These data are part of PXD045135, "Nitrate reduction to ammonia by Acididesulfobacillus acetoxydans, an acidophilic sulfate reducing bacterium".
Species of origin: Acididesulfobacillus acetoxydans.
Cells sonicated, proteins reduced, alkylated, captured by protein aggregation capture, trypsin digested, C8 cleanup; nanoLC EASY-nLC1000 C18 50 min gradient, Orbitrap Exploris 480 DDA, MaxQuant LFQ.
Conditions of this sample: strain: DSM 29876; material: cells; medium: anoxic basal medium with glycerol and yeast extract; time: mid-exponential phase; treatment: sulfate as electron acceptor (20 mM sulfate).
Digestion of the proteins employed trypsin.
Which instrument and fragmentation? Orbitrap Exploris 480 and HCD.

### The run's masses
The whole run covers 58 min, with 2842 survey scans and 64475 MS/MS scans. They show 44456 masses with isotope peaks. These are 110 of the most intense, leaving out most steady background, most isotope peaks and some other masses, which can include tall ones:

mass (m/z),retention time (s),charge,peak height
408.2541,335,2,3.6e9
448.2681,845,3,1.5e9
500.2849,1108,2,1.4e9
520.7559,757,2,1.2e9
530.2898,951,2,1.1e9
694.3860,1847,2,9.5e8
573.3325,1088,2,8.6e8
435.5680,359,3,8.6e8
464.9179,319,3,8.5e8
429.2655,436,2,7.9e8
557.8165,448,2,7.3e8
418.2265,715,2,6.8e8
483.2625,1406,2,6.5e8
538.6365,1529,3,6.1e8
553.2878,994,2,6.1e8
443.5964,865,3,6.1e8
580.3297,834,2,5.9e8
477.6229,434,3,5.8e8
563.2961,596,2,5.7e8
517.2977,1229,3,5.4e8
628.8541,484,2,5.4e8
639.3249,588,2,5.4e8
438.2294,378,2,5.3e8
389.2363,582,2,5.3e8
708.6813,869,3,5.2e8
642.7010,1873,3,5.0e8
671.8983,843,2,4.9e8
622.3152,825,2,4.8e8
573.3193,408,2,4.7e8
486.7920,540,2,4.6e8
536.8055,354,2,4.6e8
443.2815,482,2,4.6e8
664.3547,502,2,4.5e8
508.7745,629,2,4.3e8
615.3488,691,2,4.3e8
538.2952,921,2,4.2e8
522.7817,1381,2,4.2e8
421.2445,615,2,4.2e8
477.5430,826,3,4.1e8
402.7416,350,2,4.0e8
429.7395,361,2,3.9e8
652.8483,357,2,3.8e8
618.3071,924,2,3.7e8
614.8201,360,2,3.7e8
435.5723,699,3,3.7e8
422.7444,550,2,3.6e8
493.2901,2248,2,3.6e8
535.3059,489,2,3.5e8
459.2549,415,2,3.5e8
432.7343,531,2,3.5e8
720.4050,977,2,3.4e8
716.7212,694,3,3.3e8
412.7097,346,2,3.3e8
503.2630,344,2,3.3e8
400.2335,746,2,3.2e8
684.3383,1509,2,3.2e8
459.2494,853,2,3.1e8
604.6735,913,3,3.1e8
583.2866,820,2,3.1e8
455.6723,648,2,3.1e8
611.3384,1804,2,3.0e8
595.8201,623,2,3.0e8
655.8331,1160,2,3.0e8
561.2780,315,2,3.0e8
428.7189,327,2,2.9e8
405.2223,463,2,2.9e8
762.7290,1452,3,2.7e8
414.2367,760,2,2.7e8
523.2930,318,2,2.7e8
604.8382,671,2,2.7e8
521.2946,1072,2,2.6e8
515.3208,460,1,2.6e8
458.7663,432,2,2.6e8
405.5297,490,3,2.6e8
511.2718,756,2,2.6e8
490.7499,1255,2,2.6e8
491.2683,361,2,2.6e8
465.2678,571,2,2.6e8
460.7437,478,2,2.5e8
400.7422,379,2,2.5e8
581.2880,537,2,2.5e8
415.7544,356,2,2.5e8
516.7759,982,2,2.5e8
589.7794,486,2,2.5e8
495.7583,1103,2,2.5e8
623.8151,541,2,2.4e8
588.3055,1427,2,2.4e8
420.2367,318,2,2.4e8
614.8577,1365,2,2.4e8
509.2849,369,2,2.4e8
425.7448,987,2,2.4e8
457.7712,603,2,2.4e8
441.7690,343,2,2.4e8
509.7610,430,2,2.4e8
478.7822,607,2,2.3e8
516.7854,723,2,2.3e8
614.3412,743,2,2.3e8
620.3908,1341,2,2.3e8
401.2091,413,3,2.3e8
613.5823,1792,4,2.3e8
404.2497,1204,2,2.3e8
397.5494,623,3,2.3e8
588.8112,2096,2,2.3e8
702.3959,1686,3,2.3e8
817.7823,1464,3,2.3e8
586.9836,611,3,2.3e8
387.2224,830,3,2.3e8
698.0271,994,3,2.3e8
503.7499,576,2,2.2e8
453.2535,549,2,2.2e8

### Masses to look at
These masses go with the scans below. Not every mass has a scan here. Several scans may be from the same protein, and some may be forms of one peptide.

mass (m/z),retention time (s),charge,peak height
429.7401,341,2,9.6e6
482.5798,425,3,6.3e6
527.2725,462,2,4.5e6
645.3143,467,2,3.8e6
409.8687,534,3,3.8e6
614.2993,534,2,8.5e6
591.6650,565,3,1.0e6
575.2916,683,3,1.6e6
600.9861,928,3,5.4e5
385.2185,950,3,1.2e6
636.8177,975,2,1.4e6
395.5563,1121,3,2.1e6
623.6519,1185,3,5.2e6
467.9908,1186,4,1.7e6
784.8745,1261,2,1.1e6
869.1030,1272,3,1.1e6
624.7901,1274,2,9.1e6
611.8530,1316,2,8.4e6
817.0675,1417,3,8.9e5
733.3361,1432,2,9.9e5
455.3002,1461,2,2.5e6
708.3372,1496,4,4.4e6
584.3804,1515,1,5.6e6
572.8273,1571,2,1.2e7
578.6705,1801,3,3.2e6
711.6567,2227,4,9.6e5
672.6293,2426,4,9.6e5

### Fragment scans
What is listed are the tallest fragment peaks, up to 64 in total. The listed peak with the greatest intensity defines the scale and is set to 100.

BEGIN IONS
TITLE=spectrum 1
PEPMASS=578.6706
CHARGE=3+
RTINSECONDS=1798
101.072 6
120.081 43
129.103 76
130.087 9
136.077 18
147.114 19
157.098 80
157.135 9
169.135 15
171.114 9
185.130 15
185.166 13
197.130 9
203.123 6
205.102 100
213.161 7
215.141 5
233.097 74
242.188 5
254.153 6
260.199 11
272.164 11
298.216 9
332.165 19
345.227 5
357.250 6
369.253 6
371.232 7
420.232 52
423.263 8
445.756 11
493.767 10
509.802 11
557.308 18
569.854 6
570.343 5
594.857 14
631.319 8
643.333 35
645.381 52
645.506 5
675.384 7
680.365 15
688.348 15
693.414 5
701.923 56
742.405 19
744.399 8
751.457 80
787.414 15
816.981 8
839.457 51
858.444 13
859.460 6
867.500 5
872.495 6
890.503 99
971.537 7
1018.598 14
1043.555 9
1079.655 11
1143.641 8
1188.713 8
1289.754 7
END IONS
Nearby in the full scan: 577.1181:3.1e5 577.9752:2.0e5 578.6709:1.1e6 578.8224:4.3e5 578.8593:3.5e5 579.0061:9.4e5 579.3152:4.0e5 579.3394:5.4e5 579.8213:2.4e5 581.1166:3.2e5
Peaks accounted for: y1-18 = 129.10 | y1-17 = 130.09 | immonium Y = 136.08 | y1 = 147.11 | int VL-28 = 185.17 | int LT-18 = 197.13 | a2 = 205.10 | int VL = 213.16 | int LT = 215.14 | b2 = 233.10 | y2-18 = 242.19 | int LTG-18 = 254.15 | y2 = 260.20 | int LTG = 272.16 | b3 = 332.17 | int VLTG = 371.23 | y3 = 423.26 | y8^2 = 445.76 | y9^2 = 509.80 | y11^2 = 594.86 | y12^2 = 645.38 | y6 = 680.37 | y13-17^2 = 693.41 | y13^2 = 701.92 | y14^2 = 751.46 | y15^2 = 816.98 | p^2 = 867.50 | y8-18 = 872.50 | y8 = 890.50 | y9 = 1018.60 | y11 = 1188.71 | y12 = 1289.75
Call: TMVLTGLKPLGAEYLK (confident, 99%)
Protein: Oligopeptidase F (DEACI_1797, A0A8S0WN92)
Probable co-eluting peptide: IGFPVGWQPR [z=2] - b2 = 171.11 | y5 = 643.33 | y6 = 742.41 | y7 = 839.46 | y9 = 1043.56

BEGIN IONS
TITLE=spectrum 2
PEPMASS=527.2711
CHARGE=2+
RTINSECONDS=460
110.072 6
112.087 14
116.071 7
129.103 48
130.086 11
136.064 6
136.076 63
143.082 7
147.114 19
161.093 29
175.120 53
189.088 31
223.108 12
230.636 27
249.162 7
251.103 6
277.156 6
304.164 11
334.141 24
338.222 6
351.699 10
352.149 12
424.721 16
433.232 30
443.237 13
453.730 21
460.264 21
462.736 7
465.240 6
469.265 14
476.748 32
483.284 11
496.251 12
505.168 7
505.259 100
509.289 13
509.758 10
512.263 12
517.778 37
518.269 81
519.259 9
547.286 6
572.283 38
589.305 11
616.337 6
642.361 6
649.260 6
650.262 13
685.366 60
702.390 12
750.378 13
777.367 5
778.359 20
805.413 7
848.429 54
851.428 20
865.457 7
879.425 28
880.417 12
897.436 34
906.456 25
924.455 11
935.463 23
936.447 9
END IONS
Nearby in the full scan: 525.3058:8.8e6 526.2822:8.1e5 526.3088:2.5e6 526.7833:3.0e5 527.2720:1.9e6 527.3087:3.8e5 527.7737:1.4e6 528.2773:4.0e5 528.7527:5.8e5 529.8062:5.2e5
Peaks accounted for: immonium R-17 = 112.09 | immonium Y = 136.08 | a2 = 161.09 | y1 = 175.12 | b2 = 189.09 | int SY-28 = 223.11 | int YL-28 = 249.16 | int SY = 251.10 | int YL = 277.16 | y2 = 304.16 | b3-18 = 334.14 | y5^2 = 351.70 | b3 = 352.15 | y6-17^2 = 424.72 | y6^2 = 433.23 | y3-17 = 443.24 | y3 = 460.26 | b4 = 465.24 | y7^2 = 476.75 | p-18^2 = 518.27 | y4-17 = 572.28 | y4 = 589.31 | y5-17 = 685.37 | y5 = 702.39 | b6 = 750.38 | y6-17 = 848.43 | a7 = 851.43 | y6 = 865.46 | b7 = 879.43 | y7-17 = 935.46
Call: TSYLERER (confident, 99%)
Protein: DsrC-like domain protein (DEACI_4129, A0A8S0XDA4)

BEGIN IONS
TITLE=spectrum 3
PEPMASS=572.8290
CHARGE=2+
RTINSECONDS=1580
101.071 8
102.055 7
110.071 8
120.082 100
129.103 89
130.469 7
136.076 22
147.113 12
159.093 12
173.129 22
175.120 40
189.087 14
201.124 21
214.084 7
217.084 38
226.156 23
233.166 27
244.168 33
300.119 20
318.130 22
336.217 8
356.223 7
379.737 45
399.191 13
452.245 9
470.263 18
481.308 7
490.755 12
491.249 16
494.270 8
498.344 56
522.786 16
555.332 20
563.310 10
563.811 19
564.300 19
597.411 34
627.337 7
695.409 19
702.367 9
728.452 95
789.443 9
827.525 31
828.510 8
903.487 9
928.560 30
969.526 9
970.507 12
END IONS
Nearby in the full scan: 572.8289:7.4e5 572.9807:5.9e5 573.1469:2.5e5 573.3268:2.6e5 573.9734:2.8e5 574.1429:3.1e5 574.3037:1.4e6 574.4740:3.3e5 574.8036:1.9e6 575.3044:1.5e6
Peaks accounted for: immonium E = 102.06 | int TV-28 = 173.13 | y1 = 175.12 | a2 = 189.09 | int TV = 201.12 | b2 = 217.08 | b3-18 = 300.12 | b3 = 318.13 | y6-17^2 = 356.22 | b4-18 = 399.19 | y4-17 = 481.31 | y4 = 498.34 | p-18^2 = 563.81 | y5 = 597.41 | y6 = 728.45 | y7 = 827.53 | y8 = 928.56
Call: SETVMVPIIR (confident, 99%)
Protein: Sulfur carrier protein FdhD (fdhD, A0A8S0W2J8)

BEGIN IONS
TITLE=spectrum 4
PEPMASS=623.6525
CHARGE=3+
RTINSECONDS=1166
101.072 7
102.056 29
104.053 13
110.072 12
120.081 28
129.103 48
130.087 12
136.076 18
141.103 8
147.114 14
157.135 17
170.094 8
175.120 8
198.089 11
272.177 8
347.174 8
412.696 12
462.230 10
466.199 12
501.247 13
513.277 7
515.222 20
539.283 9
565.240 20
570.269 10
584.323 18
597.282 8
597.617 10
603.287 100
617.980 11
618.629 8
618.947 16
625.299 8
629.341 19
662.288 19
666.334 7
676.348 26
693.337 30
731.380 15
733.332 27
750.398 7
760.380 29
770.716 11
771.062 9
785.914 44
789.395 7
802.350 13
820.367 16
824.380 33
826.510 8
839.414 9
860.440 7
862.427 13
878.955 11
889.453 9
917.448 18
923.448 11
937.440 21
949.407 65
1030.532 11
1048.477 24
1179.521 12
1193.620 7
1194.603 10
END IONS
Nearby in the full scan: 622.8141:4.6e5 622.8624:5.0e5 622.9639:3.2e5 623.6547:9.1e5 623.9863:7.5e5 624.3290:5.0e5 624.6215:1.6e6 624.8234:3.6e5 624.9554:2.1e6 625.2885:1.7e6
Peaks accounted for: immonium Q = 101.07 | immonium E = 102.06 | immonium H = 110.07 | immonium F = 120.08 | y1-18 = 129.10 | y1-17 = 130.09 | immonium Y = 136.08 | y1 = 147.11 | b4 = 513.28 | y4 = 539.28 | b5 = 584.32 | p-17^3 = 617.98 | y5 = 676.35 | b6 = 731.38 | y6 = 839.41 | b7 = 860.44 | a8 = 889.45 | b8 = 917.45 | b9 = 1030.53
Call: VRQEAFEGLYHTYQK (confident, 99%)
Protein: Oligopeptidase F (DEACI_1797, A0A8S0WN92)
Probable co-eluting peptide: RQDDFASEVMKEM[Oxidation]NR [z=3] - y1 = 175.12 | b4 = 515.22 | y4 = 565.24 | b5 = 662.29 | y5 = 693.34 | b6 = 733.33 | y6 = 824.38 | y7 = 923.45 | b8 = 949.41 | b9 = 1048.48 | b10 = 1179.52

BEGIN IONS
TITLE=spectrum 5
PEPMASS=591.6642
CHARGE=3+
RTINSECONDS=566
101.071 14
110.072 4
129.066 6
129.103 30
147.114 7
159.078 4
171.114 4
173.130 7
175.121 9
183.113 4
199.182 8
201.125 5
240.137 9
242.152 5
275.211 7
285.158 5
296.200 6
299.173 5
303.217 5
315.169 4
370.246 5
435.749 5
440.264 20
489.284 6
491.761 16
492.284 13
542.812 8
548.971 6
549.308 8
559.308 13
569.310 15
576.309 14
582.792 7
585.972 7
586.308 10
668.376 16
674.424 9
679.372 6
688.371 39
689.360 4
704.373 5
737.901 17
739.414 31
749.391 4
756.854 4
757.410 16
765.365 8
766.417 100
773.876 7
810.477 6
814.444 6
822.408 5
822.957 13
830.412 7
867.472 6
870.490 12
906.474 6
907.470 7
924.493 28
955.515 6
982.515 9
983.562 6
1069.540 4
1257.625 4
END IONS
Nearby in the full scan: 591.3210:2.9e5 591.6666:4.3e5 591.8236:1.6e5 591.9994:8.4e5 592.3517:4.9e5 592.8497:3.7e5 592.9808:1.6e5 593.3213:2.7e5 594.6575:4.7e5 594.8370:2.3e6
Peaks accounted for: a2 = 101.07 | b2 = 129.07 | y1-18 = 129.10 | y1 = 147.11 | b3 = 242.15 | y2 = 275.21 | b4 = 299.17 | int QLK = 370.25 | y6 = 674.42 | y13-18^2 = 679.37 | y13^2 = 688.37 | y14^2 = 737.90 | y15-18^2 = 757.41 | y15^2 = 766.42 | y16-17^2 = 814.44 | y16^2 = 822.96 | b14 = 1257.63
Call: GALGVSDRGNTAASQLKK (probable, 90%)
Protein: Carbohydrate kinase PfkB (DEACI_0492, A0A8S0WA87)
Probable co-eluting peptide: ASVGQAVEPAPR [z=2] - b2 = 159.08 | y1 = 175.12 | b4 = 315.17 | y4 = 440.26 | y5 = 569.31 | y6 = 668.38 | y7 = 739.41 | y8 = 867.47 | y9 = 924.49

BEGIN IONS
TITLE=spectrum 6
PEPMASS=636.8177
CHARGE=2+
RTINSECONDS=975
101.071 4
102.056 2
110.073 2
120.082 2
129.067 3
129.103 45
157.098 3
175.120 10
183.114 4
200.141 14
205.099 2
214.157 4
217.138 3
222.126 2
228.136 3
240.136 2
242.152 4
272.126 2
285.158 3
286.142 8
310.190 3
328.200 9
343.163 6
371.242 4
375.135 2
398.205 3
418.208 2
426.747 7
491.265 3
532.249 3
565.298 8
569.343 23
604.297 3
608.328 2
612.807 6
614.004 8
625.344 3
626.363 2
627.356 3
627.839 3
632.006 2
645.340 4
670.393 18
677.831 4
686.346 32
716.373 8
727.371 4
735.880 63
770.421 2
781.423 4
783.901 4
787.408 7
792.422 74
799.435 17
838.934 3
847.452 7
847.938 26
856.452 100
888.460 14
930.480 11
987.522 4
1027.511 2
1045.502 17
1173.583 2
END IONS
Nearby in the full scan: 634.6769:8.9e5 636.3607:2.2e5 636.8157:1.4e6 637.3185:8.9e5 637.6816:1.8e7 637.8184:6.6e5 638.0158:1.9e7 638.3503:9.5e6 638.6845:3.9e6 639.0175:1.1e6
Peaks accounted for: a2 = 101.07 | immonium E = 102.06 | b2 = 129.07 | y1 = 175.12 | a3 = 200.14 | b3 = 228.14 | int GVD = 272.13 | b4 = 343.16 | y3 = 371.24 | y5 = 569.34 | y6 = 670.39 | y7-18 = 781.42 | y7 = 799.44 | y8 = 930.48 | y9 = 1045.50
Call: AGVDMETPTPVR (confident, 99%)
Protein: Oligopeptidase F (DEACI_1797, A0A8S0WN92)
Probable co-eluting peptide: VGEVTAALNGEGR [z=2] - b2 = 157.10 | b3 = 286.14 | y4 = 418.21 | y5 = 532.25 | y6 = 645.34 | y7 = 716.37 | y8 = 787.41 | y9 = 888.46 | y10 = 987.52

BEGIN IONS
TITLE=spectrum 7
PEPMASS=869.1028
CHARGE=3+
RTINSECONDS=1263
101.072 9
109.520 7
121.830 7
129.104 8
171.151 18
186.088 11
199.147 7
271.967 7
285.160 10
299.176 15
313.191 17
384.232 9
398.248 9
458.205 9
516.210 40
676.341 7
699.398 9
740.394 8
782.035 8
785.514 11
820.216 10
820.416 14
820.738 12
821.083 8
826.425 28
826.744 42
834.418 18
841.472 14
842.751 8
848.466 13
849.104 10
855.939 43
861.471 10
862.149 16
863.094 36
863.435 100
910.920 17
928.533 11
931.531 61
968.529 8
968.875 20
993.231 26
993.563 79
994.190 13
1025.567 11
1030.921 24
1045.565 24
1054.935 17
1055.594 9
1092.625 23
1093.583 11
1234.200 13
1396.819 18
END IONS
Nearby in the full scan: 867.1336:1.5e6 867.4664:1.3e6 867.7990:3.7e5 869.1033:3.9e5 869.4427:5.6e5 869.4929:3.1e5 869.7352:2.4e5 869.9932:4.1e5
Peaks accounted for: immonium Q = 101.07 | y1-18 = 129.10 | b7^2 = 458.21 | b4 = 516.21 | y8 = 785.51 | p-18^3 = 863.09 | p-17^3 = 863.44 | y19^2 = 1045.57
Call: RDEDNREPLYQGMTDRAGALAVK (possible, 60%); or anything else (possible, 40%)
Protein: Oligopeptidase F (DEACI_1797, A0A8S0WN92), if the peptide is right

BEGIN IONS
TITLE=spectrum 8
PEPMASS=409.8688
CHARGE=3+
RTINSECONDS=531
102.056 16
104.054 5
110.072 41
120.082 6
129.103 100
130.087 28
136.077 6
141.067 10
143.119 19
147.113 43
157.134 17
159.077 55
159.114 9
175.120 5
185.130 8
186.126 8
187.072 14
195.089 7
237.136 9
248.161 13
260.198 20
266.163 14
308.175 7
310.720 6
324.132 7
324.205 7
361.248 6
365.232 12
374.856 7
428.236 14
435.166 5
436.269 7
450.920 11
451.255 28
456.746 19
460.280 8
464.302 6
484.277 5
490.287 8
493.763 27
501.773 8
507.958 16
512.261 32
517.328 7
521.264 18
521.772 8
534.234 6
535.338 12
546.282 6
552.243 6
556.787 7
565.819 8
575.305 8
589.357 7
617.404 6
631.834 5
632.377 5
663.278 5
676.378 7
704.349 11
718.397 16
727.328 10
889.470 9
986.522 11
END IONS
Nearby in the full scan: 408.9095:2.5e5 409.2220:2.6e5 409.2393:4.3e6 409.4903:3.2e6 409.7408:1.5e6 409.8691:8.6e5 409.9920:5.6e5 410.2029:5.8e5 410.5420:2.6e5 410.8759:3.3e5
Peaks accounted for: immonium E = 102.06 | immonium H = 110.07 | y1-18 = 129.10 | y1-17 = 130.09 | y1 = 147.11 | a2 = 159.08 | b2 = 187.07 | y4-17^2 = 237.14 | y2 = 248.16 | int EGH = 324.13 | y3 = 361.25 | y7^2 = 428.24 | y8^2 = 456.75 | y4 = 490.29 | y9-18^2 = 512.26 | y9^2 = 521.26 | y10^2 = 556.79 | y5 = 589.36 | y6 = 718.40
Call: DAEGHEVELTK (confident, 99%)
Protein: Oligopeptidase F (DEACI_1797, A0A8S0WN92)
Probable co-eluting peptide: LAVHKVPGKEDAELK [z=4] - b2 = 185.13 | y2 = 260.20 | y4 = 460.28 | y5 = 575.31 | y6 = 704.35 | y8 = 889.47 | y9 = 986.52

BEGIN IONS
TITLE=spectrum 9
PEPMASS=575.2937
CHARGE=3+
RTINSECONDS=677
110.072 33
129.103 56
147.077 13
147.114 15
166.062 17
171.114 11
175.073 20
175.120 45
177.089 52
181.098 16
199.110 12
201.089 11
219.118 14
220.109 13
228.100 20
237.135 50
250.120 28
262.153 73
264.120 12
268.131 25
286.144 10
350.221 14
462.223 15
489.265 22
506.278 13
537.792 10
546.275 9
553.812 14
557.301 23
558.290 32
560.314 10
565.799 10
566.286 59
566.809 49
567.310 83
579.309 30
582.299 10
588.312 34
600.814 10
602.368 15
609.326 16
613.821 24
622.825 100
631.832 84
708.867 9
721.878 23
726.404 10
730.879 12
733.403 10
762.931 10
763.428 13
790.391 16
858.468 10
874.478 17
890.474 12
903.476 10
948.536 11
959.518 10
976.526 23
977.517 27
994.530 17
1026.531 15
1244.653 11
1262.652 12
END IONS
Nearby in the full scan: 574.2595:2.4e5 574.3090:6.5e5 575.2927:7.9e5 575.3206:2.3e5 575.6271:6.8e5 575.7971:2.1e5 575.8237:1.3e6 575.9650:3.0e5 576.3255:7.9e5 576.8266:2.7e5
Peaks accounted for: none
Call: none found

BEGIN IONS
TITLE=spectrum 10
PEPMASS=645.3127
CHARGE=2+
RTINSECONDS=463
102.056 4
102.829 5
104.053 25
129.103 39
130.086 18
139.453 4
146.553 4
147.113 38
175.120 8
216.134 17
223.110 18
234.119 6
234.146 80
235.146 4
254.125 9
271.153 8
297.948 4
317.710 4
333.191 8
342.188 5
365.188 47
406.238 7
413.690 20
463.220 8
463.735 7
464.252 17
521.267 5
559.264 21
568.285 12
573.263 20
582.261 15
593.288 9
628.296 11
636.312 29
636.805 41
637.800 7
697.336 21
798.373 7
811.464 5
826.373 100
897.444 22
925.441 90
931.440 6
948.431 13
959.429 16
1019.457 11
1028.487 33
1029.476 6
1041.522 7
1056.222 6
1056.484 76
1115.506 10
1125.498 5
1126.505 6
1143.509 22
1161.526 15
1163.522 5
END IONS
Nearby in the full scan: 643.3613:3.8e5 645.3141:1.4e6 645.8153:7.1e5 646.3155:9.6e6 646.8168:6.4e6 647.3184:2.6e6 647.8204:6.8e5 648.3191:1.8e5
Peaks accounted for: immonium E = 102.06 | immonium M = 104.05 | y1-18 = 129.10 | y1-17 = 130.09 | y1 = 147.11 | y2-18 = 216.13 | y2 = 234.15 | b2-17 = 254.13 | b2 = 271.15 | b3 = 342.19 | y3 = 365.19 | b7^2 = 413.69 | b8^2 = 463.22 | y4 = 464.25 | b5 = 568.29 | p-18^2 = 636.31 | p-17^2 = 636.81 | b6 = 697.34 | a7 = 798.37 | b7 = 826.37 | a8 = 897.44 | b8 = 925.44 | y8 = 948.43 | a9 = 1028.49 | b9 = 1056.48 | b10-18 = 1125.50 | b10-17 = 1126.51 | b10 = 1143.51
Call: NRAPEEEVMSK (confident, 99%)
Protein: Sulfur carrier protein FdhD (fdhD, A0A8S0W2J8)

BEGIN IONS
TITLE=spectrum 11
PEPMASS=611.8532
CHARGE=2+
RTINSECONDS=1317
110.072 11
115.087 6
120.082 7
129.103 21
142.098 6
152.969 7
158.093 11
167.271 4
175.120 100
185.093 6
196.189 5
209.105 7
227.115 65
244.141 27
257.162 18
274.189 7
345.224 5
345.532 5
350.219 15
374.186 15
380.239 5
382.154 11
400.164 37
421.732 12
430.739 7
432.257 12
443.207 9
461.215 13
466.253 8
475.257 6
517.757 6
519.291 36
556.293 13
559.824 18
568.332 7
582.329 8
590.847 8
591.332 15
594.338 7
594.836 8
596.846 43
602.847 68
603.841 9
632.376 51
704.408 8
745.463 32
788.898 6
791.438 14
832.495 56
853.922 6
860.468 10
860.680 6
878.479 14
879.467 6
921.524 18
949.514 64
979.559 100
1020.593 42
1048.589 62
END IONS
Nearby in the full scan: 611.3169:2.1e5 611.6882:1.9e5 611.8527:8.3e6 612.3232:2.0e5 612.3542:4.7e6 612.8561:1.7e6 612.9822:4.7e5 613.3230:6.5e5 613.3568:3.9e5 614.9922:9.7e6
Peaks accounted for: immonium F = 120.08 | y1-17 = 158.09 | y1 = 175.12 | b2-17 = 227.12 | b2 = 244.14 | y2-17 = 257.16 | y2 = 274.19 | y3 = 345.22 | b3-17 = 374.19 | b8-18^2 = 430.74 | y4 = 432.26 | b4-17 = 461.22 | b9-18^2 = 466.25 | b9^2 = 475.26 | y5 = 519.29 | y10-17^2 = 559.82 | y10^2 = 568.33 | b5 = 591.33 | p-18^2 = 602.85 | y6 = 632.38 | b6 = 704.41 | y7 = 745.46 | b7 = 791.44 | y8 = 832.50 | b8-18 = 860.47 | b8 = 878.48 | a9 = 921.52 | b9 = 949.51 | y9 = 979.56 | a10 = 1020.59 | b10 = 1048.59
Call: SRFSILSSAVR (confident, 99%)
Protein: DsrC-like domain protein (DEACI_4129, A0A8S0XDA4)

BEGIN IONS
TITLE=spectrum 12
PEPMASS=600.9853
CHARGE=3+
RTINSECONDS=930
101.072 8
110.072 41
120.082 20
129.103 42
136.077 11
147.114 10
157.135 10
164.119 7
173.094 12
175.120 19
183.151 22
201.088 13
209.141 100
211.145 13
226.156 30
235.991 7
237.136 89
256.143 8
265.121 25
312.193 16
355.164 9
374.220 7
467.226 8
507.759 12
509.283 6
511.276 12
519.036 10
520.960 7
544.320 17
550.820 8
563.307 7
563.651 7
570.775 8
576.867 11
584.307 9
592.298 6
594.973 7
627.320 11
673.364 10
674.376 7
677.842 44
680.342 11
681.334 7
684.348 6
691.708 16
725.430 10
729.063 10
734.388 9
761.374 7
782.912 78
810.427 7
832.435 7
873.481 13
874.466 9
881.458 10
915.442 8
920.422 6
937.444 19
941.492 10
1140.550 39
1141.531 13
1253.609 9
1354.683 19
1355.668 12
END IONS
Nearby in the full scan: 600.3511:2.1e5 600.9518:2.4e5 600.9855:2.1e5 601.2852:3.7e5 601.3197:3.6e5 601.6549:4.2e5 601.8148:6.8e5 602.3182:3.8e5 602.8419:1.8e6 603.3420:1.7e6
Peaks accounted for: immonium H = 110.07 | int EA-28 = 173.09 | y1 = 175.12 | int PI-28 = 183.15 | int EA = 201.09 | a2 = 209.14 | int PI = 211.15 | b2 = 237.14 | int PIT = 312.19 | y6 = 544.32 | y12^2 = 570.78 | p-18^3 = 594.97 | y13^2 = 627.32 | y7 = 673.36 | y14^2 = 677.84 | y15^2 = 734.39 | y16^2 = 782.91 | y8 = 810.43 | y17^2 = 832.44 | y9 = 881.46 | y12 = 1140.55 | y13 = 1253.61 | y14 = 1354.68
Call: HVPITLGSDAHEAAAVGR (confident, 99%)
Protein: Histidinol-phosphatase (DEACI_0229, A0A8S0Y090)

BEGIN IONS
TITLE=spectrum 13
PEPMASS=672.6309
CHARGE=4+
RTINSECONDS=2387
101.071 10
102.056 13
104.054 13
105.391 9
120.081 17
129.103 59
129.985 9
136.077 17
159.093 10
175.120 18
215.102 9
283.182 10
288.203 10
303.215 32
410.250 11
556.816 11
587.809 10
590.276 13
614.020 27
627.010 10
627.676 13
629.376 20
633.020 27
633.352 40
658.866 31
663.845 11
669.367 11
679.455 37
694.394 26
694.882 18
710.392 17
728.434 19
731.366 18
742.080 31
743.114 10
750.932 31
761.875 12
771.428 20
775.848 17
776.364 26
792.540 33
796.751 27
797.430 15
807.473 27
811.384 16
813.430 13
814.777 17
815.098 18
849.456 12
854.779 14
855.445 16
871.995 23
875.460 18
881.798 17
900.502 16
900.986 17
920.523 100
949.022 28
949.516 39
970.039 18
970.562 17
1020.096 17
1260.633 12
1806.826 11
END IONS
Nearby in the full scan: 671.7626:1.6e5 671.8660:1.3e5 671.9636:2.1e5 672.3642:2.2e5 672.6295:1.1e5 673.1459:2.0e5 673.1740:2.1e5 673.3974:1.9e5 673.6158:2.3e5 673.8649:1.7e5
Peaks accounted for: immonium E = 102.06 | immonium F = 120.08 | a2 = 129.10 | y1 = 175.12 | y2 = 288.20 | y15^3 = 614.02 | y10^2 = 658.87 | y11^2 = 694.39 | b8-18 = 731.37 | y12^2 = 750.93 | y13^2 = 807.47 | y6 = 849.46 | y14^2 = 872.00 | y15^2 = 920.52 | y16^2 = 970.04
Call: VGSATSFVVPELLALEPKRFEELR (probable, 90%)
Protein: Oligopeptidase F (DEACI_1797, A0A8S0WN92)
Probable co-eluting peptide: IGKLPIGIPGGVVVKMEGNTVTVQGPK [z=4] - b7 = 679.46 | y7 = 728.43 | b8 = 792.54 | y12 = 1260.63

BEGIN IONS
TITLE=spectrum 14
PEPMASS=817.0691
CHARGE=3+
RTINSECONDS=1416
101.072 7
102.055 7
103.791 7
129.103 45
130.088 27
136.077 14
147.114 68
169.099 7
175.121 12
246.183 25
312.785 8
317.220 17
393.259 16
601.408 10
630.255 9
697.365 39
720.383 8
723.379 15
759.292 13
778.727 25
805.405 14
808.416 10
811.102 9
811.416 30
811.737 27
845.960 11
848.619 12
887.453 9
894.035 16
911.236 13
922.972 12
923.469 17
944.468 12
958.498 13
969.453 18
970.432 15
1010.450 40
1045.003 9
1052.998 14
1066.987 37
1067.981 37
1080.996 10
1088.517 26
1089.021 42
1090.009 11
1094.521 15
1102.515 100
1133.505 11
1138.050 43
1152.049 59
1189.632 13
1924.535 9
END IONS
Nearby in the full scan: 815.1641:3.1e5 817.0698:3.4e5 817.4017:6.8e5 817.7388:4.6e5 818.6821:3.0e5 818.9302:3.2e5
Peaks accounted for: immonium Q = 101.07 | immonium E = 102.06 | y1-18 = 129.10 | y1-17 = 130.09 | immonium Y = 136.08 | y1 = 147.11 | y2 = 246.18 | y3 = 317.22 | y8^2 = 393.26 | b5 = 630.26 | y19^3 = 697.37 | b6 = 759.29 | y21^3 = 778.73 | y16^2 = 845.96 | b18^2 = 1010.45 | b19^2 = 1066.99 | b20^2 = 1102.52 | b21^2 = 1152.05 | y12 = 1189.63
Call: DEDNREPLYQGMTDRAGALAVK (probable, 90%)
Protein: Oligopeptidase F (DEACI_1797, A0A8S0WN92)

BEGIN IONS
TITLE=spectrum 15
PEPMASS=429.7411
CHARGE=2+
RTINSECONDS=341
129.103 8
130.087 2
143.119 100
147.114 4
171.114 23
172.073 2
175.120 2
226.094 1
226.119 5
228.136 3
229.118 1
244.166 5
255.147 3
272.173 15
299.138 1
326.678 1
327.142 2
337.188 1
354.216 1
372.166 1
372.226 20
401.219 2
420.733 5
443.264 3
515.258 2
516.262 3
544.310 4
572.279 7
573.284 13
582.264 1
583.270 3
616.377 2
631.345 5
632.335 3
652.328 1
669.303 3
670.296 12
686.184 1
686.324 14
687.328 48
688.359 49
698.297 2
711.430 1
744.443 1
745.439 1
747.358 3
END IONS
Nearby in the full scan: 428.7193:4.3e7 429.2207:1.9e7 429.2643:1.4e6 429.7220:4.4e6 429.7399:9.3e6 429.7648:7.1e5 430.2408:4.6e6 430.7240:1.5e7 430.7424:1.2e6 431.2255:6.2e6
Peaks accounted for: y1-18 = 129.10 | y1-17 = 130.09 | a2 = 143.12 | y1 = 147.11 | b2 = 171.11 | int PQ = 226.12 | b3 = 228.14 | y3-18 = 354.22 | y3 = 372.23 | p-18^2 = 420.73 | y4 = 443.26 | y5 = 544.31 | y6 = 631.35 | y7 = 688.36
Call: GLGSTAPQK (confident, 99%)
Protein: MazG nucleotide pyrophosphohydrolase domain protein (DEACI_0533, A0A8S0W6J5)
Probable co-eluting peptide: GINGNEPR [z=2] - y1 = 175.12 | y2 = 272.17 | y3 = 401.22 | y4 = 515.26 | y5 = 572.28 | y6 = 686.32

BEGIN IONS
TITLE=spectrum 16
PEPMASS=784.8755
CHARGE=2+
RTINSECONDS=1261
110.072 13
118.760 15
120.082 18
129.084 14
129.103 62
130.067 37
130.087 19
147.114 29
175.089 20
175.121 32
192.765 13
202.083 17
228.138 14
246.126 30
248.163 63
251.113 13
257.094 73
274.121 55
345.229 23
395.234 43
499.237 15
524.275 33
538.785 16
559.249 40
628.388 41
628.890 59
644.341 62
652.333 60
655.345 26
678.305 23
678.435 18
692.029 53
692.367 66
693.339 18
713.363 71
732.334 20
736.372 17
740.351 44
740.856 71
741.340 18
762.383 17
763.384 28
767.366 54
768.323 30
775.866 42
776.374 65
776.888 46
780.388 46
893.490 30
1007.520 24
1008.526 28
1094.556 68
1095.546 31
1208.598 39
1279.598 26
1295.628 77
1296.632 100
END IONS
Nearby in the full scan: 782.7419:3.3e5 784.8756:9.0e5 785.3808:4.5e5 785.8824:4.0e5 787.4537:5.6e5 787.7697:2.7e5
Peaks accounted for: none
Call: unassigned

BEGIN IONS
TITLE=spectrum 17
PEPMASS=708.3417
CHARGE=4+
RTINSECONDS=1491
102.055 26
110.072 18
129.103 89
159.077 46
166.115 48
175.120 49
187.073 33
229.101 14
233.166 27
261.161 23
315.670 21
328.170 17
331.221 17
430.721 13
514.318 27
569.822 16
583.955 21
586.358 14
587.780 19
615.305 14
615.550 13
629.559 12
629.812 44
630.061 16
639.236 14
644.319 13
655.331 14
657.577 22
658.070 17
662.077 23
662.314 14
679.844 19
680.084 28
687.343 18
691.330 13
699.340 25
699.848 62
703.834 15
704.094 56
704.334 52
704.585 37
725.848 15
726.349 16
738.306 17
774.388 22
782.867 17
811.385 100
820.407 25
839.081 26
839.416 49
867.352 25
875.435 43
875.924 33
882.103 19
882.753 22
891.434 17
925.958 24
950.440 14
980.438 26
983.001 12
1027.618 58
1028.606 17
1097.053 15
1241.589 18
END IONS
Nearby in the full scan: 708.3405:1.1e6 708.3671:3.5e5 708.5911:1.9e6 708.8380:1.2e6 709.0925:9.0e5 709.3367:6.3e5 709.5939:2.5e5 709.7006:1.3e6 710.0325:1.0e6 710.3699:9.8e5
Peaks accounted for: immonium E = 102.06 | immonium H = 110.07 | a2 = 159.08 | y2^2 = 166.12 | y1 = 175.12 | b2 = 187.07 | y5^2 = 315.67 | y2 = 331.22 | y14^3 = 583.96 | y9^2 = 587.78 | y21^4 = 629.56 | b6 = 639.24 | y10^2 = 644.32 | y16^3 = 655.33 | b18^3 = 691.33 | p-18^4 = 703.83 | y11^2 = 725.85 | y11^2+i = 726.35 | b7 = 738.31 | y19^3 = 774.39 | y12^2 = 782.87 | y13^2 = 811.39 | y21^3 = 839.08 | y21^3+i = 839.42 | b8 = 867.35 | y14^2 = 875.44 | y22^3 = 882.10 | y15^2 = 925.96 | b9 = 980.44
Call: DAEGHEVELTKGNYLHFMESPDRR (confident, 99%)
Protein: Oligopeptidase F (DEACI_1797, A0A8S0WN92)

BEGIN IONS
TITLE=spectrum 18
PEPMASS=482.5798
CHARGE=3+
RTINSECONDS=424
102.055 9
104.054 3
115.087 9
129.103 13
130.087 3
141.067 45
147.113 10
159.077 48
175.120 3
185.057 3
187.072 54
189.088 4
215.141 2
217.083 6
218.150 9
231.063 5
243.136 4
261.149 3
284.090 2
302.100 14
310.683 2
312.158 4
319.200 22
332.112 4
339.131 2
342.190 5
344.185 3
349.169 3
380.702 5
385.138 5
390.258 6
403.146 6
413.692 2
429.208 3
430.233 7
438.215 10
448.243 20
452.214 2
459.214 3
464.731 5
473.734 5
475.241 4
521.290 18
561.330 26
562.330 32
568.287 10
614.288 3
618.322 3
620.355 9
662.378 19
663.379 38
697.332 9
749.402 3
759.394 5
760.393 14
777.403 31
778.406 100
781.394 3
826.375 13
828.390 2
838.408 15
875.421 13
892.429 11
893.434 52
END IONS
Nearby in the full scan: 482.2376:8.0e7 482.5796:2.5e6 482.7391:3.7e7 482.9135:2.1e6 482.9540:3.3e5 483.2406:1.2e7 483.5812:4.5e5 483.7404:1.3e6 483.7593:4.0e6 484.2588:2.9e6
Against scan 10, this peptide measures about 156.11 Da heavier. Recurring here: that scan's b3, b5, b6, b7 and b7^2. Shifted by that mass: scan 10's y3 to 521.29 (y4 here), y4 to 620.36 (y5 here).
Peaks accounted for: immonium E = 102.06 | immonium M = 104.05 | y1 = 175.12 | y4^2 = 261.15 | y5^2 = 310.68 | b3 = 342.19 | b6^2 = 349.17 | b7^2 = 413.69 | y4 = 521.29 | b5 = 568.29 | y5 = 620.36 | b6 = 697.33 | y6 = 749.40 | b7 = 826.38
Call: NRAPEEEVMSKR (probable, 90%)
Protein: Sulfur carrier protein FdhD (fdhD, A0A8S0W2J8)
Probable co-eluting peptide: ADDTLETAK [z=2] - y1 = 147.11 | b2 = 187.07 | y2 = 218.15 | b3 = 302.10 | y3 = 319.20 | b4 = 403.15 | y4 = 448.24 | y5 = 561.33 | y6 = 662.38 | y7 = 777.40 | y8 = 892.43

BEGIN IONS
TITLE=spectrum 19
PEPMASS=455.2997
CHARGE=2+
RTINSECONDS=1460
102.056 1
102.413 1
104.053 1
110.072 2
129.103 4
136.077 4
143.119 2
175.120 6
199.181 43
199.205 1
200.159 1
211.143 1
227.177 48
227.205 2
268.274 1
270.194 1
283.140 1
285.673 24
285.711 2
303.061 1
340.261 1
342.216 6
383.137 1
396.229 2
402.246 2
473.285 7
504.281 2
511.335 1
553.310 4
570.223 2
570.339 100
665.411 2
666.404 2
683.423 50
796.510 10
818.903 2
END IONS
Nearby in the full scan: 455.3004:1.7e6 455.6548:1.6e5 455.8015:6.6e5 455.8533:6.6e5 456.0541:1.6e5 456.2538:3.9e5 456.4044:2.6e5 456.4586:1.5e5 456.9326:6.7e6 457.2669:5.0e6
Peaks accounted for: y1 = 175.12 | a2 = 199.18 | b2 = 227.18 | y2-18 = 270.19 | int PAN = 283.14 | y5^2 = 285.67 | b3 = 340.26 | y6^2 = 342.22 | int LPAN = 396.23 | y3 = 402.25 | y4 = 473.29 | y5-17 = 553.31 | y5 = 570.34 | y6-17 = 666.40 | y6 = 683.42 | y7 = 796.51
Call: ILLPANLR (confident, 99%)
Protein: Transcriptional regulator MraZ (mraZ, A0A8S0Y078)

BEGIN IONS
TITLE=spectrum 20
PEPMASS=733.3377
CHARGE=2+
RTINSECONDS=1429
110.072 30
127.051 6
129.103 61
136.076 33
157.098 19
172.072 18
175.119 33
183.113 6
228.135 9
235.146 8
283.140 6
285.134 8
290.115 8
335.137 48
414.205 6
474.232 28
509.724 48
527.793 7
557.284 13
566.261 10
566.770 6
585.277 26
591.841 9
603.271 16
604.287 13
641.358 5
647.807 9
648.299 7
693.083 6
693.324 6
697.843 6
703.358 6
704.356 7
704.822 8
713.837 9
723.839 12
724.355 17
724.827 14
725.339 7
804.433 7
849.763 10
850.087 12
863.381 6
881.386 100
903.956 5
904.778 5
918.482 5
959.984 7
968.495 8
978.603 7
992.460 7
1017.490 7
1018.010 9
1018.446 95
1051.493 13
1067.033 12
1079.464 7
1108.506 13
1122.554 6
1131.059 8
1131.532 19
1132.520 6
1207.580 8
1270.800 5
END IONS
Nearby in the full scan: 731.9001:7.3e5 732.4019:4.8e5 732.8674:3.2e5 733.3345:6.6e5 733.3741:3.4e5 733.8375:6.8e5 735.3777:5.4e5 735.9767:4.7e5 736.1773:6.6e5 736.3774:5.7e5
Peaks accounted for: immonium H = 110.07 | immonium Y = 136.08 | b2 = 172.07 | y1 = 175.12 | int HF = 285.13 | b3 = 335.14 | y4 = 474.23 | y8^2 = 509.72 | a5 = 557.28 | y9^2 = 566.26 | b5 = 585.28 | y5 = 603.27 | y10^2 = 647.81 | y11^2 = 704.82 | p-17^2 = 724.83 | b7 = 863.38 | y7 = 881.39 | y8 = 1018.45 | b9 = 1079.46 | y9 = 1131.53
Call: GNYLHFMESPDR (confident, 99%)
Protein: Oligopeptidase F (DEACI_1797, A0A8S0WN92)

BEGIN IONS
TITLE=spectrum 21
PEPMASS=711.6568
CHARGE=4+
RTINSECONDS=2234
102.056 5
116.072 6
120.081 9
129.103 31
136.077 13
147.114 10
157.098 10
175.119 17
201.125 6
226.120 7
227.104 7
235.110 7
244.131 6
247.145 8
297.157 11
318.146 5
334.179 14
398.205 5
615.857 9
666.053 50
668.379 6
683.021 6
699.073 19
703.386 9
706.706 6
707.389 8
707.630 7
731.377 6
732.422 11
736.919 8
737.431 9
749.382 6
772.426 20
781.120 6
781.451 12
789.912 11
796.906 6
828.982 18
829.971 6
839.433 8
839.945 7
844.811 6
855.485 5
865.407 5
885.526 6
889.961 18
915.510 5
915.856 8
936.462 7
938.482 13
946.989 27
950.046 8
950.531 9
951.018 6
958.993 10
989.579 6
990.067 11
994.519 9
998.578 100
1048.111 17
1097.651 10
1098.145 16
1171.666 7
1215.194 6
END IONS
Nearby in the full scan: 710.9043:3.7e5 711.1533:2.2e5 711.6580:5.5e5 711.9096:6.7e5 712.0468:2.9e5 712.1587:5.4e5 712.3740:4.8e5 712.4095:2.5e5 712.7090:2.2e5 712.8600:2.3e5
Relative to scan 13, this peptide measures about 156.10 Da heavier. The peaks in common include that scan's y1. Moved by the same mass, divided by the ion's charge: scan 13's y10^2 to 736.92 (y11^2 here), y12^2 to 828.98 (y13^2 here), y13^2 to 885.53 (y14^2 here), y14^2 to 950.05 (y15^2 here), y15^2 to 998.58 (y16^2 here).
Peaks accounted for: immonium E = 102.06 | immonium F = 120.08 | a2 = 129.10 | b2 = 157.10 | y1 = 175.12 | b3-18 = 226.12 | int PE = 227.10 | int SF = 235.11 | b3 = 244.13 | int FV = 247.15 | b4-18 = 297.16 | int SFV = 334.18 | b5-18 = 398.21 | y9^2 = 615.86 | y16^3 = 666.05 | y17^3 = 699.07 | p-17^4 = 707.39 | b8-18 = 731.38 | y11^2 = 736.92 | b8 = 749.38 | y12^2 = 772.43 | y19^3 = 781.12 | y19^3+i = 781.45 | y13^2 = 828.98 | y14^2 = 885.53 | y24^3 = 915.51 | y15^2 = 950.05 | y16-18^2 = 989.58 | y16-17^2 = 990.07 | y16^2 = 998.58 | y17^2 = 1048.11 | y18^2 = 1097.65 | y18^2+i = 1098.15
Call: VGSATSFVVPELLALEPKRFEELRR (confident, 99%)
Protein: Oligopeptidase F (DEACI_1797, A0A8S0WN92)

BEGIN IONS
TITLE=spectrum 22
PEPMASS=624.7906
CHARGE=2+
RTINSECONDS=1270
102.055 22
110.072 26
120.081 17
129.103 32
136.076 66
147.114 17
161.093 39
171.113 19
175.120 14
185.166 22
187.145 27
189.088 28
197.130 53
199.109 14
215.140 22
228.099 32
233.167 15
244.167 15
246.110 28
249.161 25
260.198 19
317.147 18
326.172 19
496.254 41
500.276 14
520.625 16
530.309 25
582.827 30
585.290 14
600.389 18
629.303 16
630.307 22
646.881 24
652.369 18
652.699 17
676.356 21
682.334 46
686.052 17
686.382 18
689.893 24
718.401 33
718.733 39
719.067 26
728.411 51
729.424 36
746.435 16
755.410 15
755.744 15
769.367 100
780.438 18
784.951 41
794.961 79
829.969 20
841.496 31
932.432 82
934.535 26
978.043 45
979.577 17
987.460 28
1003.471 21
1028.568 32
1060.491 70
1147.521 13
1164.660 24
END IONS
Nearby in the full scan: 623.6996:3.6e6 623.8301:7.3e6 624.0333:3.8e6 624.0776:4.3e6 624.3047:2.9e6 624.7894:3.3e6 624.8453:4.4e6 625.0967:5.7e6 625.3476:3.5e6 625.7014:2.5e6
Peaks accounted for: immonium Y = 136.08 | a2 = 161.09 | y1 = 175.12 | b2 = 189.09 | b3-18 = 228.10 | b3 = 246.11 | b4 = 317.15 | y4 = 496.25 | y5 = 682.33 | y6 = 769.37 | y7 = 932.43 | y8 = 1003.47 | y9 = 1060.49 | y10 = 1147.52
Call: TSGAYSWGTYR (confident, 99%)
Protein: Oligopeptidase F (DEACI_1797, A0A8S0WN92)

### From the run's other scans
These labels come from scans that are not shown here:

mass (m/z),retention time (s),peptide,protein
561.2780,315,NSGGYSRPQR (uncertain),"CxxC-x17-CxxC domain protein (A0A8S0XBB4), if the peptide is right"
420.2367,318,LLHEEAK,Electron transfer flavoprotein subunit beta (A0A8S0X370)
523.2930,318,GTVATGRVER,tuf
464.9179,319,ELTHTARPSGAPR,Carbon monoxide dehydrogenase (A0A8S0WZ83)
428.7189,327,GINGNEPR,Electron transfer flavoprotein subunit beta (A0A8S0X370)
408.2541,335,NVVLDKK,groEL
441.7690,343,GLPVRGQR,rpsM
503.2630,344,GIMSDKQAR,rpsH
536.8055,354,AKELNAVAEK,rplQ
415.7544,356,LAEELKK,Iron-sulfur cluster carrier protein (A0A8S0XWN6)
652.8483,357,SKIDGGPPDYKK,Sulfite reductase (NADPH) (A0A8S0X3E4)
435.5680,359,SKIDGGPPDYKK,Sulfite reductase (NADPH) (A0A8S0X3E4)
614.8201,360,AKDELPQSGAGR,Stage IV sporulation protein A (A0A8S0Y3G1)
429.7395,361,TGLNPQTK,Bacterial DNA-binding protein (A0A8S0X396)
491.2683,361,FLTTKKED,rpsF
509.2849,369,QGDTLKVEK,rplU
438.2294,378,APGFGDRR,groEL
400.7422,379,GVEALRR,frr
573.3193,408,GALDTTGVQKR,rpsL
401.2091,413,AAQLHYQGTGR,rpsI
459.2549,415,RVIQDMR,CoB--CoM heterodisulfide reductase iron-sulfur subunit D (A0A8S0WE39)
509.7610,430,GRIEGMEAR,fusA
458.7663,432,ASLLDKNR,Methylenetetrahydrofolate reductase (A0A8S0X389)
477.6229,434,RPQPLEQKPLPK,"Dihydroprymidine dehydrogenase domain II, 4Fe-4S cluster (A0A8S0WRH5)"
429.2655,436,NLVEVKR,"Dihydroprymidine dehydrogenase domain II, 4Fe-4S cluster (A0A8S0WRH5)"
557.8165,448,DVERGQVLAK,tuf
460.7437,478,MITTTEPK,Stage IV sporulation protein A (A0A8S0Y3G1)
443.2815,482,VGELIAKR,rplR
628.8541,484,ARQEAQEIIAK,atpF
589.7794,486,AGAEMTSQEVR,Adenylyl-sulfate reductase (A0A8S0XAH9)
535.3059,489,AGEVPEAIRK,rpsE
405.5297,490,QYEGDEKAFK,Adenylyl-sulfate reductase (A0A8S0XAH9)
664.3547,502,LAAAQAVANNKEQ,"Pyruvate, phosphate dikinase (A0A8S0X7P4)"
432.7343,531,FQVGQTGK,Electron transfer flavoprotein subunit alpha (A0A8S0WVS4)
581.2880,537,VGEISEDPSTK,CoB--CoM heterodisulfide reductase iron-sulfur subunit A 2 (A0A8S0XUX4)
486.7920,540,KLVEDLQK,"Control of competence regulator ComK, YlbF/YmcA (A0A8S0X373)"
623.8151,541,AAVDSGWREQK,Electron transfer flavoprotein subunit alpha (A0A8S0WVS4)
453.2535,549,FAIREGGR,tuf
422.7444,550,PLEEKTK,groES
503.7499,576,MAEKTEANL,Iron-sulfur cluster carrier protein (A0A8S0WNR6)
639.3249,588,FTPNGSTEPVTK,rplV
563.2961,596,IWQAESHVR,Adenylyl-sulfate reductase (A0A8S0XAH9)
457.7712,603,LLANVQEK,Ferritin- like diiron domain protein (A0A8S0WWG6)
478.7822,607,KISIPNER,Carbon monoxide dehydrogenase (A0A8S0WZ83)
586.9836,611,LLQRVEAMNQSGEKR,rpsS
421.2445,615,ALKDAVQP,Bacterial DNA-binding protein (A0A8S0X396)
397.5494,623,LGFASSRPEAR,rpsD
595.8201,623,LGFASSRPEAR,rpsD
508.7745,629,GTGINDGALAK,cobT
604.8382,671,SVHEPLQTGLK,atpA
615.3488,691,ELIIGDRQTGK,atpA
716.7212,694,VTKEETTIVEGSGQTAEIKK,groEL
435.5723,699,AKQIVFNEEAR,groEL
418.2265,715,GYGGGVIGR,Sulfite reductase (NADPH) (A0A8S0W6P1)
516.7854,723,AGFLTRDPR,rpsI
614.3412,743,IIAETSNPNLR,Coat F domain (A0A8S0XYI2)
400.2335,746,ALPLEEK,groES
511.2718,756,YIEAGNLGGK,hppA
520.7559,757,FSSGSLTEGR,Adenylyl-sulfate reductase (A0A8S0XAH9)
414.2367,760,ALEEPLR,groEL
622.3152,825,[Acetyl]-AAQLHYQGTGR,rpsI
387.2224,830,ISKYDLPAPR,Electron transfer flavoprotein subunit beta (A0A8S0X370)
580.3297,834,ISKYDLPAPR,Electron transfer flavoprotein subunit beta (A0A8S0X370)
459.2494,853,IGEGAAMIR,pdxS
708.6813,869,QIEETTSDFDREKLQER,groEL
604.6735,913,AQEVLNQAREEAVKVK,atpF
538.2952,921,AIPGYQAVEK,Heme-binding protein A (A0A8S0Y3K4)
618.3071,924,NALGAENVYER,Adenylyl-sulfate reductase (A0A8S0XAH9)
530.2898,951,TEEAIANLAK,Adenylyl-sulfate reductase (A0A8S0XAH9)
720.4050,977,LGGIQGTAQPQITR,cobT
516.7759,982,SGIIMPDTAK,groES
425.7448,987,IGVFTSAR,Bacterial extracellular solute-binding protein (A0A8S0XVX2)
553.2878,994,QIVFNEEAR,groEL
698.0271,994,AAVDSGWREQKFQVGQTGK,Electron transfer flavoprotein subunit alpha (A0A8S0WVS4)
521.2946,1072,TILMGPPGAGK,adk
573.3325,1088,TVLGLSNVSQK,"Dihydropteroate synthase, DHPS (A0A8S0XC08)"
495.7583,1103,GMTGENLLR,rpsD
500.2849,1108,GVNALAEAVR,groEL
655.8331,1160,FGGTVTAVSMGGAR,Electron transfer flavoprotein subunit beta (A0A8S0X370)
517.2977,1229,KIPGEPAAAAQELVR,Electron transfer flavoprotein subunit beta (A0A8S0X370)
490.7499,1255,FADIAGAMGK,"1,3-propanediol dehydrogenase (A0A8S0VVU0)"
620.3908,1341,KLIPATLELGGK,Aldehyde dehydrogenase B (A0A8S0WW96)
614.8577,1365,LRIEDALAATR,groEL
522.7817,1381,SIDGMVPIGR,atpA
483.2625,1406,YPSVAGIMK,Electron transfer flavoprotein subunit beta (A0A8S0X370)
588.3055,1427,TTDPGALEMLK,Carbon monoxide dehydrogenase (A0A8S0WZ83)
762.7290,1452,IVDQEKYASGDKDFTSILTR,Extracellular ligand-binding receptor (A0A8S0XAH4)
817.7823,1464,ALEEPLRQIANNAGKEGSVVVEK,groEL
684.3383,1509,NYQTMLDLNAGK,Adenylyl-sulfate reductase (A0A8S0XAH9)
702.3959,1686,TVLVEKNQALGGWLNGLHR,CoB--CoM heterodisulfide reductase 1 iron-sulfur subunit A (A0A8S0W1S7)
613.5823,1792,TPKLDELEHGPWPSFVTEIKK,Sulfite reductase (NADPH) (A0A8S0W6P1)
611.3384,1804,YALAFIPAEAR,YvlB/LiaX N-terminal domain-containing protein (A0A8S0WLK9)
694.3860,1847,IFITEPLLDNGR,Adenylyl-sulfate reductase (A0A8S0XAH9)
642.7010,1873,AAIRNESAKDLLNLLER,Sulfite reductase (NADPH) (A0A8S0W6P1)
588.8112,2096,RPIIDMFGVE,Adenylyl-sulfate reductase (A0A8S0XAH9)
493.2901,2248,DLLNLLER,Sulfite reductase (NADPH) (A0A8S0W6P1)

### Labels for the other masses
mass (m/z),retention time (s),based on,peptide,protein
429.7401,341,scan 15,GLGSTAPQK,MazG nucleotide pyrophosphohydrolase domain protein (A0A8S0W6J5)
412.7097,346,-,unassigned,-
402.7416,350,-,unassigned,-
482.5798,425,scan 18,NRAPEEEVMSKR,fdhD
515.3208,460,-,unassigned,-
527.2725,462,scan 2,TSYLERER,DsrC-like domain protein (A0A8S0XDA4)
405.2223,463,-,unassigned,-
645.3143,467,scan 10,NRAPEEEVMSK,fdhD
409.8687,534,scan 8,DAEGHEVELTK,Oligopeptidase F (A0A8S0WN92)
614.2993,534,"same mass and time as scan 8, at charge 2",DAEGHEVELTK,Oligopeptidase F (A0A8S0WN92)
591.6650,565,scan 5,GALGVSDRGNTAASQLKK,Carbohydrate kinase PfkB (A0A8S0WA87)
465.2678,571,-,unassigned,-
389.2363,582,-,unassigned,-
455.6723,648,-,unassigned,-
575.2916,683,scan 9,unassigned,-
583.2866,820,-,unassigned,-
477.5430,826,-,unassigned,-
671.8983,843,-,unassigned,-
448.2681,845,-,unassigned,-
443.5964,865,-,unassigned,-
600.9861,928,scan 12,HVPITLGSDAHEAAAVGR,Histidinol-phosphatase (A0A8S0Y090)
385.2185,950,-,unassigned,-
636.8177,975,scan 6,AGVDMETPTPVR,Oligopeptidase F (A0A8S0WN92)
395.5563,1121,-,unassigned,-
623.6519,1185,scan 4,VRQEAFEGLYHTYQK,Oligopeptidase F (A0A8S0WN92)
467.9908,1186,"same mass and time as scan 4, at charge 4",VRQEAFEGLYHTYQK,Oligopeptidase F (A0A8S0WN92)
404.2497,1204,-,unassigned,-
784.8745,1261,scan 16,unassigned,-
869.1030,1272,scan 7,RDEDNREPLYQGMTDRAGALAVK (uncertain),"Oligopeptidase F (A0A8S0WN92), if the peptide is right"
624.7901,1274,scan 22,TSGAYSWGTYR,Oligopeptidase F (A0A8S0WN92)
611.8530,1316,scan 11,SRFSILSSAVR,DsrC-like domain protein (A0A8S0XDA4)
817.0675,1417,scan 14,DEDNREPLYQGMTDRAGALAVK,Oligopeptidase F (A0A8S0WN92)
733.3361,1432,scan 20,GNYLHFMESPDR,Oligopeptidase F (A0A8S0WN92)
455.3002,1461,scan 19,ILLPANLR,mraZ
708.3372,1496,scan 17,DAEGHEVELTKGNYLHFMESPDRR,Oligopeptidase F (A0A8S0WN92)
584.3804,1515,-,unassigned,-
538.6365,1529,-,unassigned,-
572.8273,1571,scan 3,SETVMVPIIR,fdhD
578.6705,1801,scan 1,TMVLTGLKPLGAEYLK,Oligopeptidase F (A0A8S0WN92)
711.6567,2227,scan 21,VGSATSFVVPELLALEPKRFEELRR,Oligopeptidase F (A0A8S0WN92)
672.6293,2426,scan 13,VGSATSFVVPELLALEPKRFEELR,Oligopeptidase F (A0A8S0WN92)

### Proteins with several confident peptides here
- Scans 1, 4, 6, 8, 13, 14, 17, 20, 21 and 22: 10 peptides of Oligopeptidase F (DEACI_1797, A0A8S0WN92). These scans cover residues 84-130, 189-227, 324-339, 359-369 and 570-581 of its 603 residues. Scan 7 may belong here too.
- Scans 2 and 11: 2 peptides of DsrC-like domain protein (DEACI_4129, A0A8S0XDA4). These scans cover residues 2-12 and 58-65 of its 115 residues.
- Scans 3, 10 and 18: 3 peptides of Sulfur carrier protein FdhD (fdhD, A0A8S0W2J8). These scans cover residues 2-11 and 87-98 of its 262 residues.